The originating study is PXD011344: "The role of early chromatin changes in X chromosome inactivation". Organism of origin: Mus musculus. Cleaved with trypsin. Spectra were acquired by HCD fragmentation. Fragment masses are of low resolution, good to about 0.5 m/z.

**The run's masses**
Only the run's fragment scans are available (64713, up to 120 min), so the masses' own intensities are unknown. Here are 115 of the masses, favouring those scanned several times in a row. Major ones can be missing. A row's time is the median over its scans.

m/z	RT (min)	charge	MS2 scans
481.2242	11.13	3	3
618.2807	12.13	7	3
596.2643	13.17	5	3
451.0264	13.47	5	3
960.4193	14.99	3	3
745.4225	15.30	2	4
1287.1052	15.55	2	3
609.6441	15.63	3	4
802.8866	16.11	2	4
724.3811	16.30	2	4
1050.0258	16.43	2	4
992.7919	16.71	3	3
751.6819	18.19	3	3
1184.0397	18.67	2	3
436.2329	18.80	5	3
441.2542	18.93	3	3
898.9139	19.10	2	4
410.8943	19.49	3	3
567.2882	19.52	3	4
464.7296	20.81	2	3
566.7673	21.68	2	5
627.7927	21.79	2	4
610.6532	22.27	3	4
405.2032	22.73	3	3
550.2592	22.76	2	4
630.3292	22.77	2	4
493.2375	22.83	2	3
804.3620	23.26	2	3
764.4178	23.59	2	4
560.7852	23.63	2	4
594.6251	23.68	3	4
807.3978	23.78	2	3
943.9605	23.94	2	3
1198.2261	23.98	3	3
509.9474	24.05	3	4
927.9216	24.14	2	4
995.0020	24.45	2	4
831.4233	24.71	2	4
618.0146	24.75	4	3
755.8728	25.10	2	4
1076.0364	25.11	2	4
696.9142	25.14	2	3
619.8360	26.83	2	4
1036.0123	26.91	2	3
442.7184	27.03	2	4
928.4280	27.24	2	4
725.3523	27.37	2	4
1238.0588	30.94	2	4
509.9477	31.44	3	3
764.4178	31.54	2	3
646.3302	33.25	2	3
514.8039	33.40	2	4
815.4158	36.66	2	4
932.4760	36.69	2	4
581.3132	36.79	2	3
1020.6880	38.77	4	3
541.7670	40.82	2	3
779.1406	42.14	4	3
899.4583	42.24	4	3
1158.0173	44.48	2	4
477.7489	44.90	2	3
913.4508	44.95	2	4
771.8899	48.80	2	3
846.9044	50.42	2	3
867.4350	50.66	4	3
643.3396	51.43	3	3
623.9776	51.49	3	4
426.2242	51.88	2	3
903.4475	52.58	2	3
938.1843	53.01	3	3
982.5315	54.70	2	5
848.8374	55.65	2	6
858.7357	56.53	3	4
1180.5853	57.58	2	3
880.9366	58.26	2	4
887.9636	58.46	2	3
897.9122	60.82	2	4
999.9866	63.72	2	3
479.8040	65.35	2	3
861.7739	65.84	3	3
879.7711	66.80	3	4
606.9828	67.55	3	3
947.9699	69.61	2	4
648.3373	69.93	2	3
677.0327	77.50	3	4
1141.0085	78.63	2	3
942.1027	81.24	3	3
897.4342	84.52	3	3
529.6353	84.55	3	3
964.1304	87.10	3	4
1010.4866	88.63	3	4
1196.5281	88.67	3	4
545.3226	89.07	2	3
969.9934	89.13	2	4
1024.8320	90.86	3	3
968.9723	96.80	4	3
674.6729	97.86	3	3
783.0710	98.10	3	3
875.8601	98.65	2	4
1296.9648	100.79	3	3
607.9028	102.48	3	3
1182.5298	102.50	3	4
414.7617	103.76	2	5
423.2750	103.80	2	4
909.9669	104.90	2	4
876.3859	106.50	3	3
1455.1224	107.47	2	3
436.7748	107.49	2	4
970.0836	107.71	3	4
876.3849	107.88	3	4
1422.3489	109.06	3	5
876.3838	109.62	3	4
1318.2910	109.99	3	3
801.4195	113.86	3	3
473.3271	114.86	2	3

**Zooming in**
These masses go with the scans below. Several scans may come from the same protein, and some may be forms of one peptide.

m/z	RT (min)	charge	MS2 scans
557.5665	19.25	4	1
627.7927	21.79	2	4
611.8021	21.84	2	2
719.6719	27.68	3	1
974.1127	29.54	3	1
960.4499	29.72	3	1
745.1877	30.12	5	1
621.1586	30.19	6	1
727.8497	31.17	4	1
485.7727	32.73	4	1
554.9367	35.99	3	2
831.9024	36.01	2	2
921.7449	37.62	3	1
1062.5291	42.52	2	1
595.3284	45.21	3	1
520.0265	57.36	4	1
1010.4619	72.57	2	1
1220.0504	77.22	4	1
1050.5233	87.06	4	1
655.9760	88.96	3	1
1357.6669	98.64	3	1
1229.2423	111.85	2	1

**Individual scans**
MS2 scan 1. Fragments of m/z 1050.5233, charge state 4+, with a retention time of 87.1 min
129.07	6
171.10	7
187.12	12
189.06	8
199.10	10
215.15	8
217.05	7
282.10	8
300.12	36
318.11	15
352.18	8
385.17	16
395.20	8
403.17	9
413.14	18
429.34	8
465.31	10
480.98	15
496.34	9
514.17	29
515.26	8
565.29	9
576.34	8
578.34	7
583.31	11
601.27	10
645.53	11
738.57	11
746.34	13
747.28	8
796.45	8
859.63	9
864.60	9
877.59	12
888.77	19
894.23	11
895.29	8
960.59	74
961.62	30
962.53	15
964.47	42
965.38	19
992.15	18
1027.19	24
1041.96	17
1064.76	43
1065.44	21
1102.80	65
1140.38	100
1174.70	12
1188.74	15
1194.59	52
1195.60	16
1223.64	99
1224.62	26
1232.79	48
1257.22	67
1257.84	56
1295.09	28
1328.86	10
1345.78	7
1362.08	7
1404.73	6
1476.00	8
Suggested sequence: ESTLTSYIILQTEEKPSSLSTDGQDADDTLPSSIFGPKK
Posterior probability: 0.99
Source protein: Protein cordon-bleu (Cobl, Q5NBX1)
Fragment matches:
y1-H2O	129.07
a2	189.06
b2-H2O	199.10
y4 2+	215.15
b2	217.05
b3-H2O	300.12
b3	318.11
a4	403.17
b4-H2O	413.14
y4	429.34
y9 2+	480.98
b5-H2O	514.17
b5-H2O M+1	515.26
y5	576.34
b6-H2O	601.27
y12 2+	645.53
y14 2+	738.57
y25 3+	864.60
y17 2+	888.77
y9	960.59
y9 M+1	961.62
y29 3+	1027.19
y30 3+	1064.76
y22 2+	1140.38
y11	1174.70
y33 3+	1194.59
y34 3+	1223.64
y35 3+	1257.22
y13	1404.73

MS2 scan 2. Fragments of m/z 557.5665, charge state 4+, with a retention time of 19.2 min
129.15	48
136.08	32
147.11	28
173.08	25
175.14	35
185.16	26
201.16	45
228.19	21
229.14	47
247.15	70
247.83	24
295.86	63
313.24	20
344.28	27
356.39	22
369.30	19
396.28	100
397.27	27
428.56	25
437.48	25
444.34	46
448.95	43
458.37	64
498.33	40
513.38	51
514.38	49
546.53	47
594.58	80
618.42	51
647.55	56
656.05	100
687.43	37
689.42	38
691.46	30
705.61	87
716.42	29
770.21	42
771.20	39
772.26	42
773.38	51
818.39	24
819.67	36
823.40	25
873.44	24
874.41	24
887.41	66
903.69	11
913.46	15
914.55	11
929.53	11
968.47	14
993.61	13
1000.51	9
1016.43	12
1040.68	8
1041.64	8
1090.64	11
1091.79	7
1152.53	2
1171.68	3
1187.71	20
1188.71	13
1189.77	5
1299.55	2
Suggested sequence: RAPAPPPPQQPPPSPVVPNRK
Posterior probability: 0.99
Source protein: Protein cordon-bleu (Cobl, Q5NBX1)
Fragment matches:
a1 or y1-H2O	129.15
y1	147.11
b2	228.19
b5 2+	247.15
b6 2+	295.86
b7 2+	344.28
b4	396.28
b4 M+1	397.27
y8 2+	448.95
y11 2+	594.58
b7	687.43
y20 3+	691.46
y15 2+	819.67
y9	993.61
y19 2+	1000.51
b10	1040.68
y10	1090.64
y10 M+1	1091.79
y11	1187.71
y11 M+1	1188.71

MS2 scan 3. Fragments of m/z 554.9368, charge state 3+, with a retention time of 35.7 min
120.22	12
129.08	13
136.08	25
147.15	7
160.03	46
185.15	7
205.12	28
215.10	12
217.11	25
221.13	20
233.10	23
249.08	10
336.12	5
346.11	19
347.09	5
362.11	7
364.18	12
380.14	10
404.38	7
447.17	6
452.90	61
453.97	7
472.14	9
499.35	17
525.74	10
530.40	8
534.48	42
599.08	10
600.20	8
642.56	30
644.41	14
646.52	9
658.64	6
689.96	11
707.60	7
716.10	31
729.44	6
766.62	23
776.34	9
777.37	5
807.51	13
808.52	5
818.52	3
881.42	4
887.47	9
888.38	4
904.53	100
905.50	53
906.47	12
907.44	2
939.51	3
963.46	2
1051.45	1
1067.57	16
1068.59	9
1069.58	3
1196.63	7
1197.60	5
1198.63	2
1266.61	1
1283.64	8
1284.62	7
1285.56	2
Suggested sequence: MTFSEYPYNNLRK
Posterior probability: 0.99
Source protein: Cyclin-dependent kinase 11B (Cdk11b, P24788)
Fragment matches:
imm F	120.22
y1-H2O	129.08
imm Y	136.08
y1	147.15
a2	205.12
b2-H2O	215.10
b2	233.10
b3-H2O	362.11
b3	380.14
y6 2+	404.38
y7 2+	452.90
y4	530.40
y8 2+	534.48
y9 2+	599.08
y10 2+	642.56
y5	644.41
y11 2+	716.10
y12 2+	766.62
y6	807.51
y6 M+1	808.52
y7-NH3	887.47
y7-NH3 M+1	888.38
y7	904.53
y7 M+1	905.50
y8	1067.57
y8 M+1	1068.59
y9	1196.63
y9 M+1	1197.60
y10	1283.64
y10 M+1	1284.62

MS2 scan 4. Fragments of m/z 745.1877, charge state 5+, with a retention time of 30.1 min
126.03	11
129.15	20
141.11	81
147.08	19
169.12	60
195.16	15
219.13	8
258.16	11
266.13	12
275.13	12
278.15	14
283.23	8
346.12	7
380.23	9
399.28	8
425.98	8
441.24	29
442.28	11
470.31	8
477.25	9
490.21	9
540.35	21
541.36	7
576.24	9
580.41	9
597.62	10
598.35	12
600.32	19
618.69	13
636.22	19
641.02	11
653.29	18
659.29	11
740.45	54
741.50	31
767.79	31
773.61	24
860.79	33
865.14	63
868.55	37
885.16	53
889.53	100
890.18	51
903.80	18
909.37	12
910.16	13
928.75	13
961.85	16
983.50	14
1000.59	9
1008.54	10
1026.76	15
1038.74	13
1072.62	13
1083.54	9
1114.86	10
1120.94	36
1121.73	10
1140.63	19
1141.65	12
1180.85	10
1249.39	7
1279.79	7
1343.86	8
Suggested sequence: APPPPGKPAAQNVHSEQKLPHDATLGSQQSLVYMK
Posterior probability: 0.99
Source protein: Protein cordon-bleu (Cobl, Q5NBX1)
Fragment matches:
y1-H2O	129.15
a2	141.11
y1	147.08
b2	169.12
b3	266.13
y2	278.15
b4-NH3	346.12
y3	441.24
y4	540.35
y4 M+1	541.36
y5	653.29
y6	740.45
y6 M+1	741.50
y7	868.55
y18 2+	1008.54
y28 3+	1026.76
y19 2+	1072.62
y9	1083.54
y31 3+	1120.94
y10	1140.63
y10 M+1	1141.65
y21 2+	1180.85
y22 2+	1249.39

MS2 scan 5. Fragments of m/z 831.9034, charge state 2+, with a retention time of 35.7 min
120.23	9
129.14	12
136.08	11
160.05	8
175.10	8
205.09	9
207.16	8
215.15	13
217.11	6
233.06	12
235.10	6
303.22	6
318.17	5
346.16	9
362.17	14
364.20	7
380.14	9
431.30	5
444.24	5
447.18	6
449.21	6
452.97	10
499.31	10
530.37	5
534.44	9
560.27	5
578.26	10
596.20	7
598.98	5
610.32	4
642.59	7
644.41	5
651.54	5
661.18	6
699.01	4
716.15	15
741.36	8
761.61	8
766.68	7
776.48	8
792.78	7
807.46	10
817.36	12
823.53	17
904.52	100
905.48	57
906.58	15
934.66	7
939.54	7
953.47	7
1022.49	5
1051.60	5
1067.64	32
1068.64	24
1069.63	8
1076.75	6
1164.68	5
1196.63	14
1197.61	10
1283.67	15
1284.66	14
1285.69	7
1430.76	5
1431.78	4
Same neutral mass as scan 3, at another charge and at about the same time. Shared peaks include scan 3's y7 2+, y8, y8 2+, y9, y9 2+, y10, y10 2+ and y11 2+.
Suggested sequence: MTFSEYPYNNLRK
Posterior probability: 0.99
Source protein: Cyclin-dependent kinase 11B (Cdk11b, P24788)
Fragment matches:
imm F	120.23
y1-H2O	129.14
imm Y	136.08
a2	205.09
b2-H2O	215.15
b2	233.06
y2	303.22
b3-H2O	362.17
b3	380.14
b4-H2O	449.21
y7 2+	452.97
y4	530.37
y8 2+	534.44
b5-H2O	578.26
b5	596.20
y9 2+	598.98
y10 2+	642.59
y5	644.41
y11 2+	716.15
b6-H2O	741.36
y6	807.46
y7	904.52
y7 M+1	905.48
y8	1067.64
y8 M+1	1068.64
y9	1196.63
y9 M+1	1197.61
y10	1283.67
y10 M+1	1284.66
y11	1430.76
y11 M+1	1431.78

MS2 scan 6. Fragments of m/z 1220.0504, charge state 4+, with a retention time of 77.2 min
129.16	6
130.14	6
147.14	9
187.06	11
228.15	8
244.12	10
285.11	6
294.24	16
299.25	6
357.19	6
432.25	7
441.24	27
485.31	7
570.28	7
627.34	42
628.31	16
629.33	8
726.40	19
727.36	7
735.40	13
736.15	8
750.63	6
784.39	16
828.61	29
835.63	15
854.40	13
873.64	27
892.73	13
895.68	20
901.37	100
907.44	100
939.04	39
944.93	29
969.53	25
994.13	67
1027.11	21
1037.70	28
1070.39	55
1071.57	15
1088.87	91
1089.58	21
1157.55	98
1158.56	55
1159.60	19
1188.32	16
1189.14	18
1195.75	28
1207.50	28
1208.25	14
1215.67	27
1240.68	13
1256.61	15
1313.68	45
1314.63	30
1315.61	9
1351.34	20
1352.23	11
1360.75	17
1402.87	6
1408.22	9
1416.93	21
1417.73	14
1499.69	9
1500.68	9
Suggested sequence: unassigned

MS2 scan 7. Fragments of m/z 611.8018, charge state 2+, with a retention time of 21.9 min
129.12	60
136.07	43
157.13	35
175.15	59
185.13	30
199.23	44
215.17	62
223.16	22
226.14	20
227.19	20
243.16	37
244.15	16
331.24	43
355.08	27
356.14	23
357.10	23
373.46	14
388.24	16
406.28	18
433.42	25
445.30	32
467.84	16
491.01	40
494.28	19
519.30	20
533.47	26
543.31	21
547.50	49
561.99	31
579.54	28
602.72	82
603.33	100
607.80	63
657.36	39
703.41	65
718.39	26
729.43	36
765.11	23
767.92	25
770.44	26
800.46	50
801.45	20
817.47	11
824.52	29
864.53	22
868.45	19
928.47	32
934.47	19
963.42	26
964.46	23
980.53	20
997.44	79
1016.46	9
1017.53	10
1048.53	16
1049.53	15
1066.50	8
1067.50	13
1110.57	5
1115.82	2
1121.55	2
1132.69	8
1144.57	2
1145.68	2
Suggested sequence: ELYAWDNRR
Posterior probability: 0.95
Source protein: Protein cordon-bleu (Cobl, Q5NBX1)
Fragment matches:
imm Y	136.07
y1-H2O	157.13
y1	175.15
a2	215.17
b2	243.16
y2	331.24
b3-H2O	388.24
b3	406.28
y3	445.30
y7 2+	491.01
y4-NH3	543.31
y8 2+	547.50
p-H2O 2+	602.72
y6	817.47
y7-NH3	963.42
y7	980.53
b8	1048.53

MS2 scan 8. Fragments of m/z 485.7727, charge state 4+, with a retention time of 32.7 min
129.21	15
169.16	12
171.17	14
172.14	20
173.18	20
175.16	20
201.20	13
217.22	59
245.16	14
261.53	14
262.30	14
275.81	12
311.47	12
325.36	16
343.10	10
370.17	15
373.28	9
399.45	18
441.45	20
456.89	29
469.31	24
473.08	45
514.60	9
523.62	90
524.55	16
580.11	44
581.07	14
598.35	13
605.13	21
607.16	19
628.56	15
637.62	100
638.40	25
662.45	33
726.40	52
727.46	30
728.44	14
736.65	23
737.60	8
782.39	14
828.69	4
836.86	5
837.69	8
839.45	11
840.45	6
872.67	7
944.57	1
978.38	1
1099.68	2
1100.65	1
Suggested sequence: VPASNPTDITFLKPQRR
Posterior probability: 0.99
Source protein: Protein cordon-bleu (Cobl, Q5NBX1)
Fragment matches:
a2	169.16
y1	175.16
y6 2+	399.45
b5	469.31
y7 2+	473.08
y8 2+	523.62
y9 2+	580.11
y10-H2O 2+ or b12 2+	628.56
y10 2+	637.62
y12 2+	736.65
b8	782.39
y14 2+	836.86
y15 2+	872.67
y7	944.57

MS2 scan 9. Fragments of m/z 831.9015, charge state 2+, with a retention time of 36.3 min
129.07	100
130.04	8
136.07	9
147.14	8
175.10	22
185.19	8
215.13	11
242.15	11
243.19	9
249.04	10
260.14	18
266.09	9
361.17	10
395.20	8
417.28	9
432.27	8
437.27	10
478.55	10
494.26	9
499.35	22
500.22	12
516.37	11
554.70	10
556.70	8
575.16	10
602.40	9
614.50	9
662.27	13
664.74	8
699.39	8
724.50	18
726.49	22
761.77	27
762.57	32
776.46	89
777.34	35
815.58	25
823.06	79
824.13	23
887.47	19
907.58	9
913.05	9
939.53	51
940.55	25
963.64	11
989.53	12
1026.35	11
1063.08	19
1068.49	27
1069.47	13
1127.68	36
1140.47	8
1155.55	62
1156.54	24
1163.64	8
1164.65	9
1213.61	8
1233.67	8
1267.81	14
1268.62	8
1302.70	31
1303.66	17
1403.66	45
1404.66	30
Suggested sequence: KMTFSEYPYNNLR
Posterior probability: 0.99
Source protein: Cyclin-dependent kinase 11B (Cdk11b, P24788)
Fragment matches:
imm Y	136.07
y1	175.10
b2-H2O	242.15
b2	260.14
b3	361.17
y4-NH3	499.35
y4	516.37
y5-NH3	662.27
b6	724.50
y6	776.46
y6 M+1	777.34
p-H2O 2+	823.06
b7	887.47
y7	939.53
y7 M+1	940.55
y8	1068.49
y8 M+1	1069.47
y9	1155.55
y9 M+1	1156.54
y10	1302.70
y10 M+1	1303.66
y11	1403.66
y11 M+1	1404.66

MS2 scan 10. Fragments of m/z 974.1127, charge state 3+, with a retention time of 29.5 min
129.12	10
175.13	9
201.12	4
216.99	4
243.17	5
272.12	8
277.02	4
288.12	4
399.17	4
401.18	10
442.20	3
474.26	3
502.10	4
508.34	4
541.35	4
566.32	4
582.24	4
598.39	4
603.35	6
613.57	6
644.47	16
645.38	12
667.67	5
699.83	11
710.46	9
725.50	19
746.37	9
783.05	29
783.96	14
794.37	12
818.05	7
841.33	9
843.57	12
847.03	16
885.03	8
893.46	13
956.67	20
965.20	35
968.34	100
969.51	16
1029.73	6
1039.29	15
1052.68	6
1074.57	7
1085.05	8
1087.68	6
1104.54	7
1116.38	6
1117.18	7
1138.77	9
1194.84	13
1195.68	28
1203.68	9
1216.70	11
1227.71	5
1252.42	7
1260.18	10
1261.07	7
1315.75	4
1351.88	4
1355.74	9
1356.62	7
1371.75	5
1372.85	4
Suggested sequence: REDSMEDRGEEDDSLAIKPPQQMSR isolated at M+1
Posterior probability: 0.90
Source protein: Cyclin-dependent kinase 11B (Cdk11b, P24788)
Fragment matches:
a1	129.12
y1	175.13
b3 2+	201.12
b3	401.18
b10 2+	603.35
b12 2+ or b19 3+	725.50
y6	746.37
b13 2+	783.05
y7	843.57
b18 2+	1039.29
b19 2+	1087.68
y21 2+	1216.70
y22 2+	1260.18
y12	1355.74
y12 M+1	1356.62

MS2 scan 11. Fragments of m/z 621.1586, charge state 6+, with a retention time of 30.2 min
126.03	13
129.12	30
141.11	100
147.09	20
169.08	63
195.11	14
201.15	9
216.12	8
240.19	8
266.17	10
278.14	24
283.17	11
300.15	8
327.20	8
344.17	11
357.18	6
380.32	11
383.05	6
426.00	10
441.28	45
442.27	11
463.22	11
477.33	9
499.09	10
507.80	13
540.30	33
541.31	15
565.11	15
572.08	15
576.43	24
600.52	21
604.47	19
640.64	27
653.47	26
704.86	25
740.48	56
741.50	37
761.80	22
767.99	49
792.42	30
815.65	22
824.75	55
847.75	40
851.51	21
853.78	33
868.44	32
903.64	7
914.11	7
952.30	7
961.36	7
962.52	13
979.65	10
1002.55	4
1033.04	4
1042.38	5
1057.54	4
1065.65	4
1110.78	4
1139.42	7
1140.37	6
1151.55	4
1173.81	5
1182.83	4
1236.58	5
Same neutral mass as scan 4, in a different charge state and at about the same time. The peaks in common include scan 4's b3, y1, y2, y3, y4, y5, y6 and y7.
Suggested sequence: APPPPGKPAAQNVHSEQKLPHDATLGSQQSLVYMK
Posterior probability: 0.90
Source protein: Protein cordon-bleu (Cobl, Q5NBX1)
Fragment matches:
y1-H2O	129.12
a2	141.11
y1	147.09
b2	169.08
b3	266.17
y2	278.14
y5 2+	327.20
y3	441.28
y4	540.30
y4 M+1	541.31
y5	653.47
y6	740.48
y7-NH3	851.51
b17 2+	853.78
y7	868.44
y9-H2O	1065.65
y11-NH3	1236.58

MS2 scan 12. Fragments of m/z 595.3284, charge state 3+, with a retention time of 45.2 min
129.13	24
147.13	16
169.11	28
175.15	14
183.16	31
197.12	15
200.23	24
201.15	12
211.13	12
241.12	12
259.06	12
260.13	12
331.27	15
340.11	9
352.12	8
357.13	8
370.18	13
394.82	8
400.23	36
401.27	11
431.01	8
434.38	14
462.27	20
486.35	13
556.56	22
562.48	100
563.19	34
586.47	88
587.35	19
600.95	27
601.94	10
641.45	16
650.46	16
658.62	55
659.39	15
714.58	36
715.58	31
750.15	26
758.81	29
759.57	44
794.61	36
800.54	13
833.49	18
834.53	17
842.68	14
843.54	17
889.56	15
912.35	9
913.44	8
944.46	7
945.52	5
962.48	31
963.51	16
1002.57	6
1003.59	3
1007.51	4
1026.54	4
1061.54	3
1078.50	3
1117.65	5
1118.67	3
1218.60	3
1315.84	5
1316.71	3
Compared with scan 8, this peptide measures about 156.10 Da lighter. Shared peaks include scan 8's y1. Moved by the same mass, divided by the ion's charge: scan 8's y7 2+ to 394.82 (y6 2+ here), y12 2+ to 658.62 (y11 2+ here), y14 2+ to 758.81 (y13 2+ here), y15 2+ to 794.61 (y14 2+ here).
Suggested sequence: VPASNPTDITFLKPQR
Posterior probability: 0.99
Source protein: Protein cordon-bleu (Cobl, Q5NBX1)
Fragment matches:
a2	169.11
y1	175.15
b2	197.12
y6 2+	394.82
y3	400.23
y3 M+1	401.27
y15 3+	562.48
b11-H2O 2+	563.19
y10-H2O 2+	600.95
y5	641.45
y11 2+	658.62
y13-H2O 2+	750.15
y13 2+	758.81
y14 2+	794.61
y7	889.56
y8	1002.57
y8 M+1	1003.59
y9	1117.65
y9 M+1	1118.67
y10	1218.60
y11	1315.84
y11 M+1	1316.71

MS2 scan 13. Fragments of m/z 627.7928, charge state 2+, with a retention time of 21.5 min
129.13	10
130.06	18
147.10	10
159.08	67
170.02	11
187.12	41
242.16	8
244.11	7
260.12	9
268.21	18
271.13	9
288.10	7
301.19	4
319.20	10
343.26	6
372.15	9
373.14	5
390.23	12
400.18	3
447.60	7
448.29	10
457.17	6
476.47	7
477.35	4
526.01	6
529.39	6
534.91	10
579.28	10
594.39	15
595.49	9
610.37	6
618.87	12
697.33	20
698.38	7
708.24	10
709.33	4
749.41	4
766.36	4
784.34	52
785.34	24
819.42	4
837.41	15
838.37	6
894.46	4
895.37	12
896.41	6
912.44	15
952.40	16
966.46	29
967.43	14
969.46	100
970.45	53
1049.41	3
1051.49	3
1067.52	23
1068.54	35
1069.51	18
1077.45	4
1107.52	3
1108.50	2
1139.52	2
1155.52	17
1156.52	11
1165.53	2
Suggested sequence: VSVGQSCGFNEK
Posterior probability: 0.99
Source protein: Protein cordon-bleu (Cobl, Q5NBX1)
Fragment matches:
y1-H2O	129.13
y1	147.10
a2	159.08
b2	187.12
b3-H2O	268.21
b4	343.26
y3-H2O	372.15
y3	390.23
y10 2+	534.91
y5	594.39
p-H2O 2+	618.87
y6	697.33
y6 M+1	698.38
y7-H2O	766.36
y7	784.34
y7 M+1	785.34
a9	837.41
y8-H2O	894.46
y8-NH3	895.37
y8-NH3 M+1	896.41
y8	912.44
y9-NH3	952.40
y9	969.46
y9 M+1	970.45
y10-NH3	1051.49
y10	1068.54
y10 M+1	1069.51
b11	1108.50
y11	1155.52
y11 M+1	1156.52

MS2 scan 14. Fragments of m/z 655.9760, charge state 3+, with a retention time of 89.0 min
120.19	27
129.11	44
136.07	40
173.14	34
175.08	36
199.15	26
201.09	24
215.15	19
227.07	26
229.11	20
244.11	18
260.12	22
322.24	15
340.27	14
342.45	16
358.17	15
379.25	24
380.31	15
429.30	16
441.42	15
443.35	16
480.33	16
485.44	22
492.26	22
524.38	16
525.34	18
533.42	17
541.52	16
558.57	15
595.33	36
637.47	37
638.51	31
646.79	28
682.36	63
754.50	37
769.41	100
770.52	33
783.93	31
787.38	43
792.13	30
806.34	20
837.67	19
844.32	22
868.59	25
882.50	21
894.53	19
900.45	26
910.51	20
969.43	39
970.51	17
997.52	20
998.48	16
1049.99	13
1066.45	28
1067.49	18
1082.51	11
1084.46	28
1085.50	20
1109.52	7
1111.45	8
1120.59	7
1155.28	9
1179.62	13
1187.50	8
Suggested sequence: SGDDGAHFPLSLSSCLFGR
Posterior probability: 0.99
Source protein: Proliferation marker protein Ki-67 (Mki67, E9PVX6)
Fragment matches:
imm F	120.19
y1	175.08
y2-NH3	215.15
b3	260.12
y3	379.25
y9 2+	485.44
y4	492.26
y5	595.33
y6	682.36
y7	769.41
y7 M+1	770.52
b8	787.38
y8	882.50
y9	969.43
y9 M+1	970.51
b10	997.52
b11-H2O	1066.45
b11-H2O M+1	1067.49
y10	1082.51
b11	1084.46
b11 M+1	1085.50
y11	1179.62

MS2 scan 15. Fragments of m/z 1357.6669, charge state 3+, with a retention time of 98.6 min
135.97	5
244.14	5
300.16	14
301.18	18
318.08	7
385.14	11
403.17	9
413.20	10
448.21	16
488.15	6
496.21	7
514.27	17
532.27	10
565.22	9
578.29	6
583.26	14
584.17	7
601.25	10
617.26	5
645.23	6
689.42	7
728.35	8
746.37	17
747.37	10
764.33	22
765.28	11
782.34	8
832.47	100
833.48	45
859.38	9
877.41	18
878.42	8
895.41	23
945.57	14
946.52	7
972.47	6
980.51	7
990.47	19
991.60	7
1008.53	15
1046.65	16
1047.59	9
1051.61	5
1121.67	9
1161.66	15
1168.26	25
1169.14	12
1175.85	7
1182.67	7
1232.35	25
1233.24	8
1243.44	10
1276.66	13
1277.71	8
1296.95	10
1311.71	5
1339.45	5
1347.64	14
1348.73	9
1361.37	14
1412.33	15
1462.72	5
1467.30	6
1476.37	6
Against scan 1, this peptide measures about 128.09 Da lighter. The peaks in common include that scan's b3. Moved by the same mass: that scan's y4 to 301.18 (y3 here), y5 to 448.21 (y4 here), y9 to 832.47 (y8 here), y11 to 1046.65 (y10 here), y13 to 1276.66 (y12 here).
Suggested sequence: ESTLTSYIILQTEEKPSSLSTDGQDADDTLPSSIFGPK
Posterior probability: 0.99
Source protein: Protein cordon-bleu (Cobl, Q5NBX1)
Fragment matches:
imm Y	135.97
y2	244.14
b3-H2O	300.16
y3	301.18
b3	318.08
b4-H2O	413.20
y4	448.21
b5-H2O	514.27
b5	532.27
b6-H2O	601.25
b7-H2O	764.33
b7-H2O M+1	765.28
b7	782.34
y8	832.47
y8 M+1	833.48
b8-H2O	877.41
b8-H2O M+1	878.42
b8	895.41
y9	945.57
y9 M+1	946.52
a9	980.51
b9-H2O	990.47
b9-H2O M+1	991.60
b9	1008.53
y10	1046.65
y10 M+1	1047.59
b10	1121.67
y11	1161.66
y23 2+	1168.26
y24 2+ or b23-H2O 2+	1232.35
y12	1276.66
y12 M+1	1277.71
y13	1347.64
y13 M+1	1348.73
y26 2+	1361.37

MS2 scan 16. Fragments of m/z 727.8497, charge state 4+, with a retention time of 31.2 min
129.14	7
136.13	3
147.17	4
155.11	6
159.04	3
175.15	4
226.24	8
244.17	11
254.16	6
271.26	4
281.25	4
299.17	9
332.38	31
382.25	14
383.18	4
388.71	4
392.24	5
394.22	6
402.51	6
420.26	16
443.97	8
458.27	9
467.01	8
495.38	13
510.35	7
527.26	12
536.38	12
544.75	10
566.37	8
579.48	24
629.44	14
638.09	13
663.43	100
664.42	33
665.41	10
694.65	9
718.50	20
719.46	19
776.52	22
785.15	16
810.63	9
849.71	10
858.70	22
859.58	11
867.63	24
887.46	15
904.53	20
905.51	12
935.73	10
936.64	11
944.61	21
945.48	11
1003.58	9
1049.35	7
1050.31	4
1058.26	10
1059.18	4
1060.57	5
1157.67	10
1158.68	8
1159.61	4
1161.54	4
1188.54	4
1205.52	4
Suggested sequence: QHEHGTNQSSVC[Dioxidation]LPSNPGVQLPAGGHPK
Posterior probability: 0.85
Source protein: Protein cordon-bleu (Cobl, Q5NBX1)
Fragment matches:
y1-H2O	129.14
y1	147.17
y2-H2O	226.24
y2	244.17
y7 2+	332.38
y8 2+	388.71
y4-H2O	420.26
b8 2+	467.01
y5	495.38
b9 2+	510.35
y6	566.37
y12 2+	579.48
y7	663.43
y7 M+1	664.42
y8	776.52
y16 2+	785.15
b15-H2O 2+	810.63
b16-H2O 2+	867.63
y9-NH3	887.46
y9	904.53
y9 M+1	905.51
y19-H2O 2+	936.64
b18-H2O 2+	944.61
y10	1003.58
b20-H2O 2+	1058.26
y11	1060.57
y12	1157.67
y12 M+1	1158.68
b11-NH3	1188.54
b11	1205.52

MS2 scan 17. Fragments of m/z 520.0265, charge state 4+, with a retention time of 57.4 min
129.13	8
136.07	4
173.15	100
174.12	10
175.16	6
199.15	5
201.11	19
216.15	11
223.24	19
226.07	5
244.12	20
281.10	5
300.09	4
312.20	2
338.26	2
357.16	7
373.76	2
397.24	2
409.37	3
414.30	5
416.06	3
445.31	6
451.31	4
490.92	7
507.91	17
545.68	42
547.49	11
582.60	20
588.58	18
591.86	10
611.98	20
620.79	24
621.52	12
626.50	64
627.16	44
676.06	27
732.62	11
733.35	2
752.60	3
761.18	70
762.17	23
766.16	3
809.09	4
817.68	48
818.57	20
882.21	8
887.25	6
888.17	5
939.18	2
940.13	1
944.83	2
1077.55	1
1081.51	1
Compared with scan 7, this peptide measures about 854.49 Da heavier. The peaks in common include scan 7's y3, y7 2+ and y8 2+.
Suggested sequence: SLNELGIKELYAWDNRR
Posterior probability: 0.99
Source protein: Protein cordon-bleu (Cobl, Q5NBX1)
Fragment matches:
imm Y	136.07
a2	173.15
b2	201.11
y3 2+	223.24
y5 2+	373.76
y6 2+	409.37
y3	445.31
y7 2+	490.92
y12 3+	507.91
y13 3+	545.68
y8 2+	547.49
y14 3+	588.58
y9 2+	611.98
y15 3+	626.50
y10 2+	676.06
y11 2+	732.62
y12 2+	761.18
y13 2+	817.68
y14 2+	882.21

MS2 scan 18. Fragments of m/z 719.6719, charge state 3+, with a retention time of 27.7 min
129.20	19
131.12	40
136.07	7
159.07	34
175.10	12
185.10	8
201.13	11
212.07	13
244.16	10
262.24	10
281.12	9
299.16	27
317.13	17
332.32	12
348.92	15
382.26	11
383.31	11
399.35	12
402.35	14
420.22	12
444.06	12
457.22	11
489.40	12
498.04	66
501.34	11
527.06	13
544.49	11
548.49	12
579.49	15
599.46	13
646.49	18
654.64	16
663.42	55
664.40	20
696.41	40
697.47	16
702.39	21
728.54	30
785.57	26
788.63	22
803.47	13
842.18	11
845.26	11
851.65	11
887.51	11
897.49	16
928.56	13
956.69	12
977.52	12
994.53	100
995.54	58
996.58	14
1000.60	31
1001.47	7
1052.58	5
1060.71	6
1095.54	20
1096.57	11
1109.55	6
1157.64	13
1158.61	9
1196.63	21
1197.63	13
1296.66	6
Suggested sequence: SASGGDLNGCVTTPNSPSLHSR
Posterior probability: 0.99
Source protein: Protein cordon-bleu (Cobl, Q5NBX1)
Fragment matches:
a2	131.12
b2	159.07
y1	175.10
y2-H2O	244.16
y2	262.24
y6 2+	348.92
y3	399.35
b6-H2O	457.22
y9 2+	498.04
y10 2+	548.49
y6	696.41
y6 M+1	697.47
b8	702.39
y14 2+	728.54
y15 2+	785.57
y16 2+	842.18
y8	897.49
y19 2+	956.69
y9-NH3	977.52
y9	994.53
y9 M+1	995.54
y10	1095.54
y10 M+1	1096.57
y11	1196.63
y11 M+1	1197.63

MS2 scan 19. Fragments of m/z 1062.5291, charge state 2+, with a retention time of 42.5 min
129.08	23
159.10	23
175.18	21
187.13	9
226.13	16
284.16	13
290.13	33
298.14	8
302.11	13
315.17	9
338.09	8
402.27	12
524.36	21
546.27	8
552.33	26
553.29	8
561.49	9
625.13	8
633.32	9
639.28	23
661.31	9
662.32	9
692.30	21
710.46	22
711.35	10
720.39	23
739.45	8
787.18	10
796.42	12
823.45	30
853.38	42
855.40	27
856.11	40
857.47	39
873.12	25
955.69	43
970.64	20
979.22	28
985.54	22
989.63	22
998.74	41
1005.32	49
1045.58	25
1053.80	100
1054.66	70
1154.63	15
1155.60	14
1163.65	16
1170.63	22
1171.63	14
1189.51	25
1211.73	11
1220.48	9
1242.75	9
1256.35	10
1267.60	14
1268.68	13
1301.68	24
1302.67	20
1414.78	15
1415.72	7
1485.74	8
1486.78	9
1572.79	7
Suggested sequence: DVSLHSALMEAIHSSGGREK
Posterior probability: 0.99
Source protein: Protein cordon-bleu (Cobl, Q5NBX1)
Fragment matches:
y1-H2O	129.08
a2	187.13
b3-H2O	284.16
b3	302.11
a5	524.36
y5	546.27
b5	552.33
b5 M+1	553.29
y6	633.32
b6	639.28
b7-H2O	692.30
b7	710.46
b7 M+1	711.35
y7	720.39
y15 2+	787.18
b8	823.45
y16 2+	855.40
y8	857.47
y18 2+	955.69
y9	970.64
b19 2+	989.63
y19 2+	1005.32
p-H2O 2+	1053.80
b11	1154.63
y11	1170.63
y11 M+1	1171.63
b12	1267.60
b12 M+1	1268.68
y12	1301.68
y12 M+1	1302.67
y13	1414.78
y13 M+1	1415.72
y14	1485.74
y14 M+1	1486.78
y15	1572.79

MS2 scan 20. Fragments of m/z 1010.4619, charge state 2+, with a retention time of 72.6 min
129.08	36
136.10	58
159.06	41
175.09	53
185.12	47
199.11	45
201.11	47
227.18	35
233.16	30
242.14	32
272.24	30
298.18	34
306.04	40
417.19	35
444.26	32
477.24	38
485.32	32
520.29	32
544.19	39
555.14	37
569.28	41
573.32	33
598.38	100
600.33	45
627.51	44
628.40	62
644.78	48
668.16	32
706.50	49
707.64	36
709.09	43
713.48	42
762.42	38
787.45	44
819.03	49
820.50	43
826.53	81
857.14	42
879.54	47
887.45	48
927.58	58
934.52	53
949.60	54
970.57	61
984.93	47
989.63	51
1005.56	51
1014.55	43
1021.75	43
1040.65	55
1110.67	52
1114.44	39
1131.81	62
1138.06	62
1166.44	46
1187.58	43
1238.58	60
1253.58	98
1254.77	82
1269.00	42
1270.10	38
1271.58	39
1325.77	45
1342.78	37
Suggested sequence: unknown

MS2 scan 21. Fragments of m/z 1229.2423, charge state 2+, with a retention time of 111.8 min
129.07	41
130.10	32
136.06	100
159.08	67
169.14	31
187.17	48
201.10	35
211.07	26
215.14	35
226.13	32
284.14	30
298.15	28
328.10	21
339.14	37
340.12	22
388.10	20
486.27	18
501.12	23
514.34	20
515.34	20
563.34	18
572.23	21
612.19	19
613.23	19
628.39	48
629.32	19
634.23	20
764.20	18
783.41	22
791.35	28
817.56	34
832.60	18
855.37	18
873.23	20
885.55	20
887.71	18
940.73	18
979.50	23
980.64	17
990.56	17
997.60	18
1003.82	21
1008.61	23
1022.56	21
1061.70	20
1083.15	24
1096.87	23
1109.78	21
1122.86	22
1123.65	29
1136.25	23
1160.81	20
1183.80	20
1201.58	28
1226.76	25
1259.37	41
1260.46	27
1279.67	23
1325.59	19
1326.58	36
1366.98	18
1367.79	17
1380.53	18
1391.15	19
Suggested sequence: none found

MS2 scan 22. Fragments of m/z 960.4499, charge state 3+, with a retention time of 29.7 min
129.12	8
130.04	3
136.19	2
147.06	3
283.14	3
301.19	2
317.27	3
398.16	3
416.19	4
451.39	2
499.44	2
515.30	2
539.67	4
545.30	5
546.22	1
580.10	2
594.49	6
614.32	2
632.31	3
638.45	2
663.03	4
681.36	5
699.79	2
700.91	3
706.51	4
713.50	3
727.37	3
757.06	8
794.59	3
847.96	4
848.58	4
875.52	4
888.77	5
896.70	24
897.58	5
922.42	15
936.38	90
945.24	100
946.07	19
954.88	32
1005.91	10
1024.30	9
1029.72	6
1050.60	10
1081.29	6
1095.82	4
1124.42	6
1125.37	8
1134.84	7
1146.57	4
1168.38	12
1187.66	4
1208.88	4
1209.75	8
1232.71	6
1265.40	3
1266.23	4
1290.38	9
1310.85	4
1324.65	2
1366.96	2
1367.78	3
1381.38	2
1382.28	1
Suggested sequence: DGKDESSNSAPPPWSHHGQALGGSYGLK
Posterior probability: 0.99
Source protein: Protein cordon-bleu (Cobl, Q5NBX1)
Fragment matches:
y1-H2O	129.12
imm Y	136.19
y1	147.06
b3-H2O	283.14
b3	301.19
y3	317.27
b4	416.19
b5	545.30
b5 M+1	546.22
y12 2+	594.49
b6-H2O	614.32
b6	632.31
y13 2+	663.03
y7	681.36
y14 2+	706.51
y8	794.59
y16 2+	847.96
y17 2+	896.70
y27 3+	922.42
y18-H2O 2+ or y18-NH3 2+	936.38
y18 2+	945.24
p-H2O 3+	954.88
y20 2+	1024.30
y11	1050.60
y21 2+	1081.29
y23 2+	1168.38
y12	1187.66
y24 2+	1232.71
y25 2+	1290.38
b26 2+	1310.85
y13	1324.65

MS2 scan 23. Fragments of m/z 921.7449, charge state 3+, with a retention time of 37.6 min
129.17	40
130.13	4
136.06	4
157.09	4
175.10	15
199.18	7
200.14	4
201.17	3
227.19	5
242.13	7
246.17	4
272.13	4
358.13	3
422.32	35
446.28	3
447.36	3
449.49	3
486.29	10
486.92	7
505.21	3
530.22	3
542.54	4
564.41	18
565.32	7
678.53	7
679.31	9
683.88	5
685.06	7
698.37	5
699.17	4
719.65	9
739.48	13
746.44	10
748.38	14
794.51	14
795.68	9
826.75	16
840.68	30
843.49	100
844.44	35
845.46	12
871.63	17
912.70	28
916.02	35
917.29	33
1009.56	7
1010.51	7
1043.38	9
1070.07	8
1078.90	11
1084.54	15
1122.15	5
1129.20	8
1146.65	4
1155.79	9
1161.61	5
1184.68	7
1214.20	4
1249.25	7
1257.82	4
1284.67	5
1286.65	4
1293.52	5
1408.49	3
Suggested sequence: EDSMEDRGEEDDSLAIKPPQQMSR
Posterior probability: 0.90
Source protein: Cyclin-dependent kinase 11B (Cdk11b, P24788)
Fragment matches:
y1-H2O	157.09
y1	175.10
b2-H2O	227.19
y7 2+	422.32
y8 2+	486.29
a5	564.41
y12 2+	678.53
a6	679.31
b13-H2O 2+	739.48
y6	746.44
b13 2+	748.38
b15 2+ or y22 3+	840.68
y7	843.49
y7 M+1	844.44
p-H2O 3+	916.02
b18 2+	1009.56
y9	1084.54
b20 2+	1122.15
y10	1155.79
b11	1293.52
b12	1408.49

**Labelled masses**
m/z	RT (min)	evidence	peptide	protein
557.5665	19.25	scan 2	RAPAPPPPQQPPPSPVVPNRK	Cobl
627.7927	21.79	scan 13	VSVGQSCGFNEK	Cobl
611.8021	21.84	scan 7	ELYAWDNRR	Cobl
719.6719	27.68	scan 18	SASGGDLNGCVTTPNSPSLHSR	Cobl
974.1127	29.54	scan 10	REDSMEDRGEEDDSLAIKPPQQMSR isolated at M+1	Cdk11b
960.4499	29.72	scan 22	DGKDESSNSAPPPWSHHGQALGGSYGLK	Cobl
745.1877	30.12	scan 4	APPPPGKPAAQNVHSEQKLPHDATLGSQQSLVYMK	Cobl
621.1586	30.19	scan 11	APPPPGKPAAQNVHSEQKLPHDATLGSQQSLVYMK	Cobl
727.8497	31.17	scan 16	QHEHGTNQSSVC[Dioxidation]LPSNPGVQLPAGGHPK	Cobl
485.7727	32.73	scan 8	VPASNPTDITFLKPQRR	Cobl
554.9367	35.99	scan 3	MTFSEYPYNNLRK	Cdk11b
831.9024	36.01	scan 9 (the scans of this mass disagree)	KMTFSEYPYNNLR	Cdk11b
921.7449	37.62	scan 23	EDSMEDRGEEDDSLAIKPPQQMSR	Cdk11b
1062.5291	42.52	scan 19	DVSLHSALMEAIHSSGGREK	Cobl
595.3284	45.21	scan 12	VPASNPTDITFLKPQR	Cobl
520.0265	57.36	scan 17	SLNELGIKELYAWDNRR	Cobl
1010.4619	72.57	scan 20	unassigned	-
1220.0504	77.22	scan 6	unassigned	-
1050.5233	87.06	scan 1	ESTLTSYIILQTEEKPSSLSTDGQDADDTLPSSIFGPKK	Cobl
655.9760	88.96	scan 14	SGDDGAHFPLSLSSCLFGR	Mki67
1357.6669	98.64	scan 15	ESTLTSYIILQTEEKPSSLSTDGQDADDTLPSSIFGPK	Cobl
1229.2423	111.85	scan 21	unassigned	-

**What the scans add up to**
- Scans 1, 2, 4, 7, 8, 11, 12, 13, 15, 16, 17, 18, 19 and 22: 13 peptides of Protein cordon-bleu (Cobl, Q5NBX1). These scans cover residues 21-55, 212-228, 279-300, 359-379, 750-777, 923-939, 1000-1027, 1063-1074, 1131-1169 and 1182-1201 of its 1337 residues.
- Scans 3, 5, 9, 10 and 23: 4 peptides of Cyclin-dependent kinase 11B (Cdk11b, P24788). These scans cover residues 69-93 and 662-675 of its 784 residues.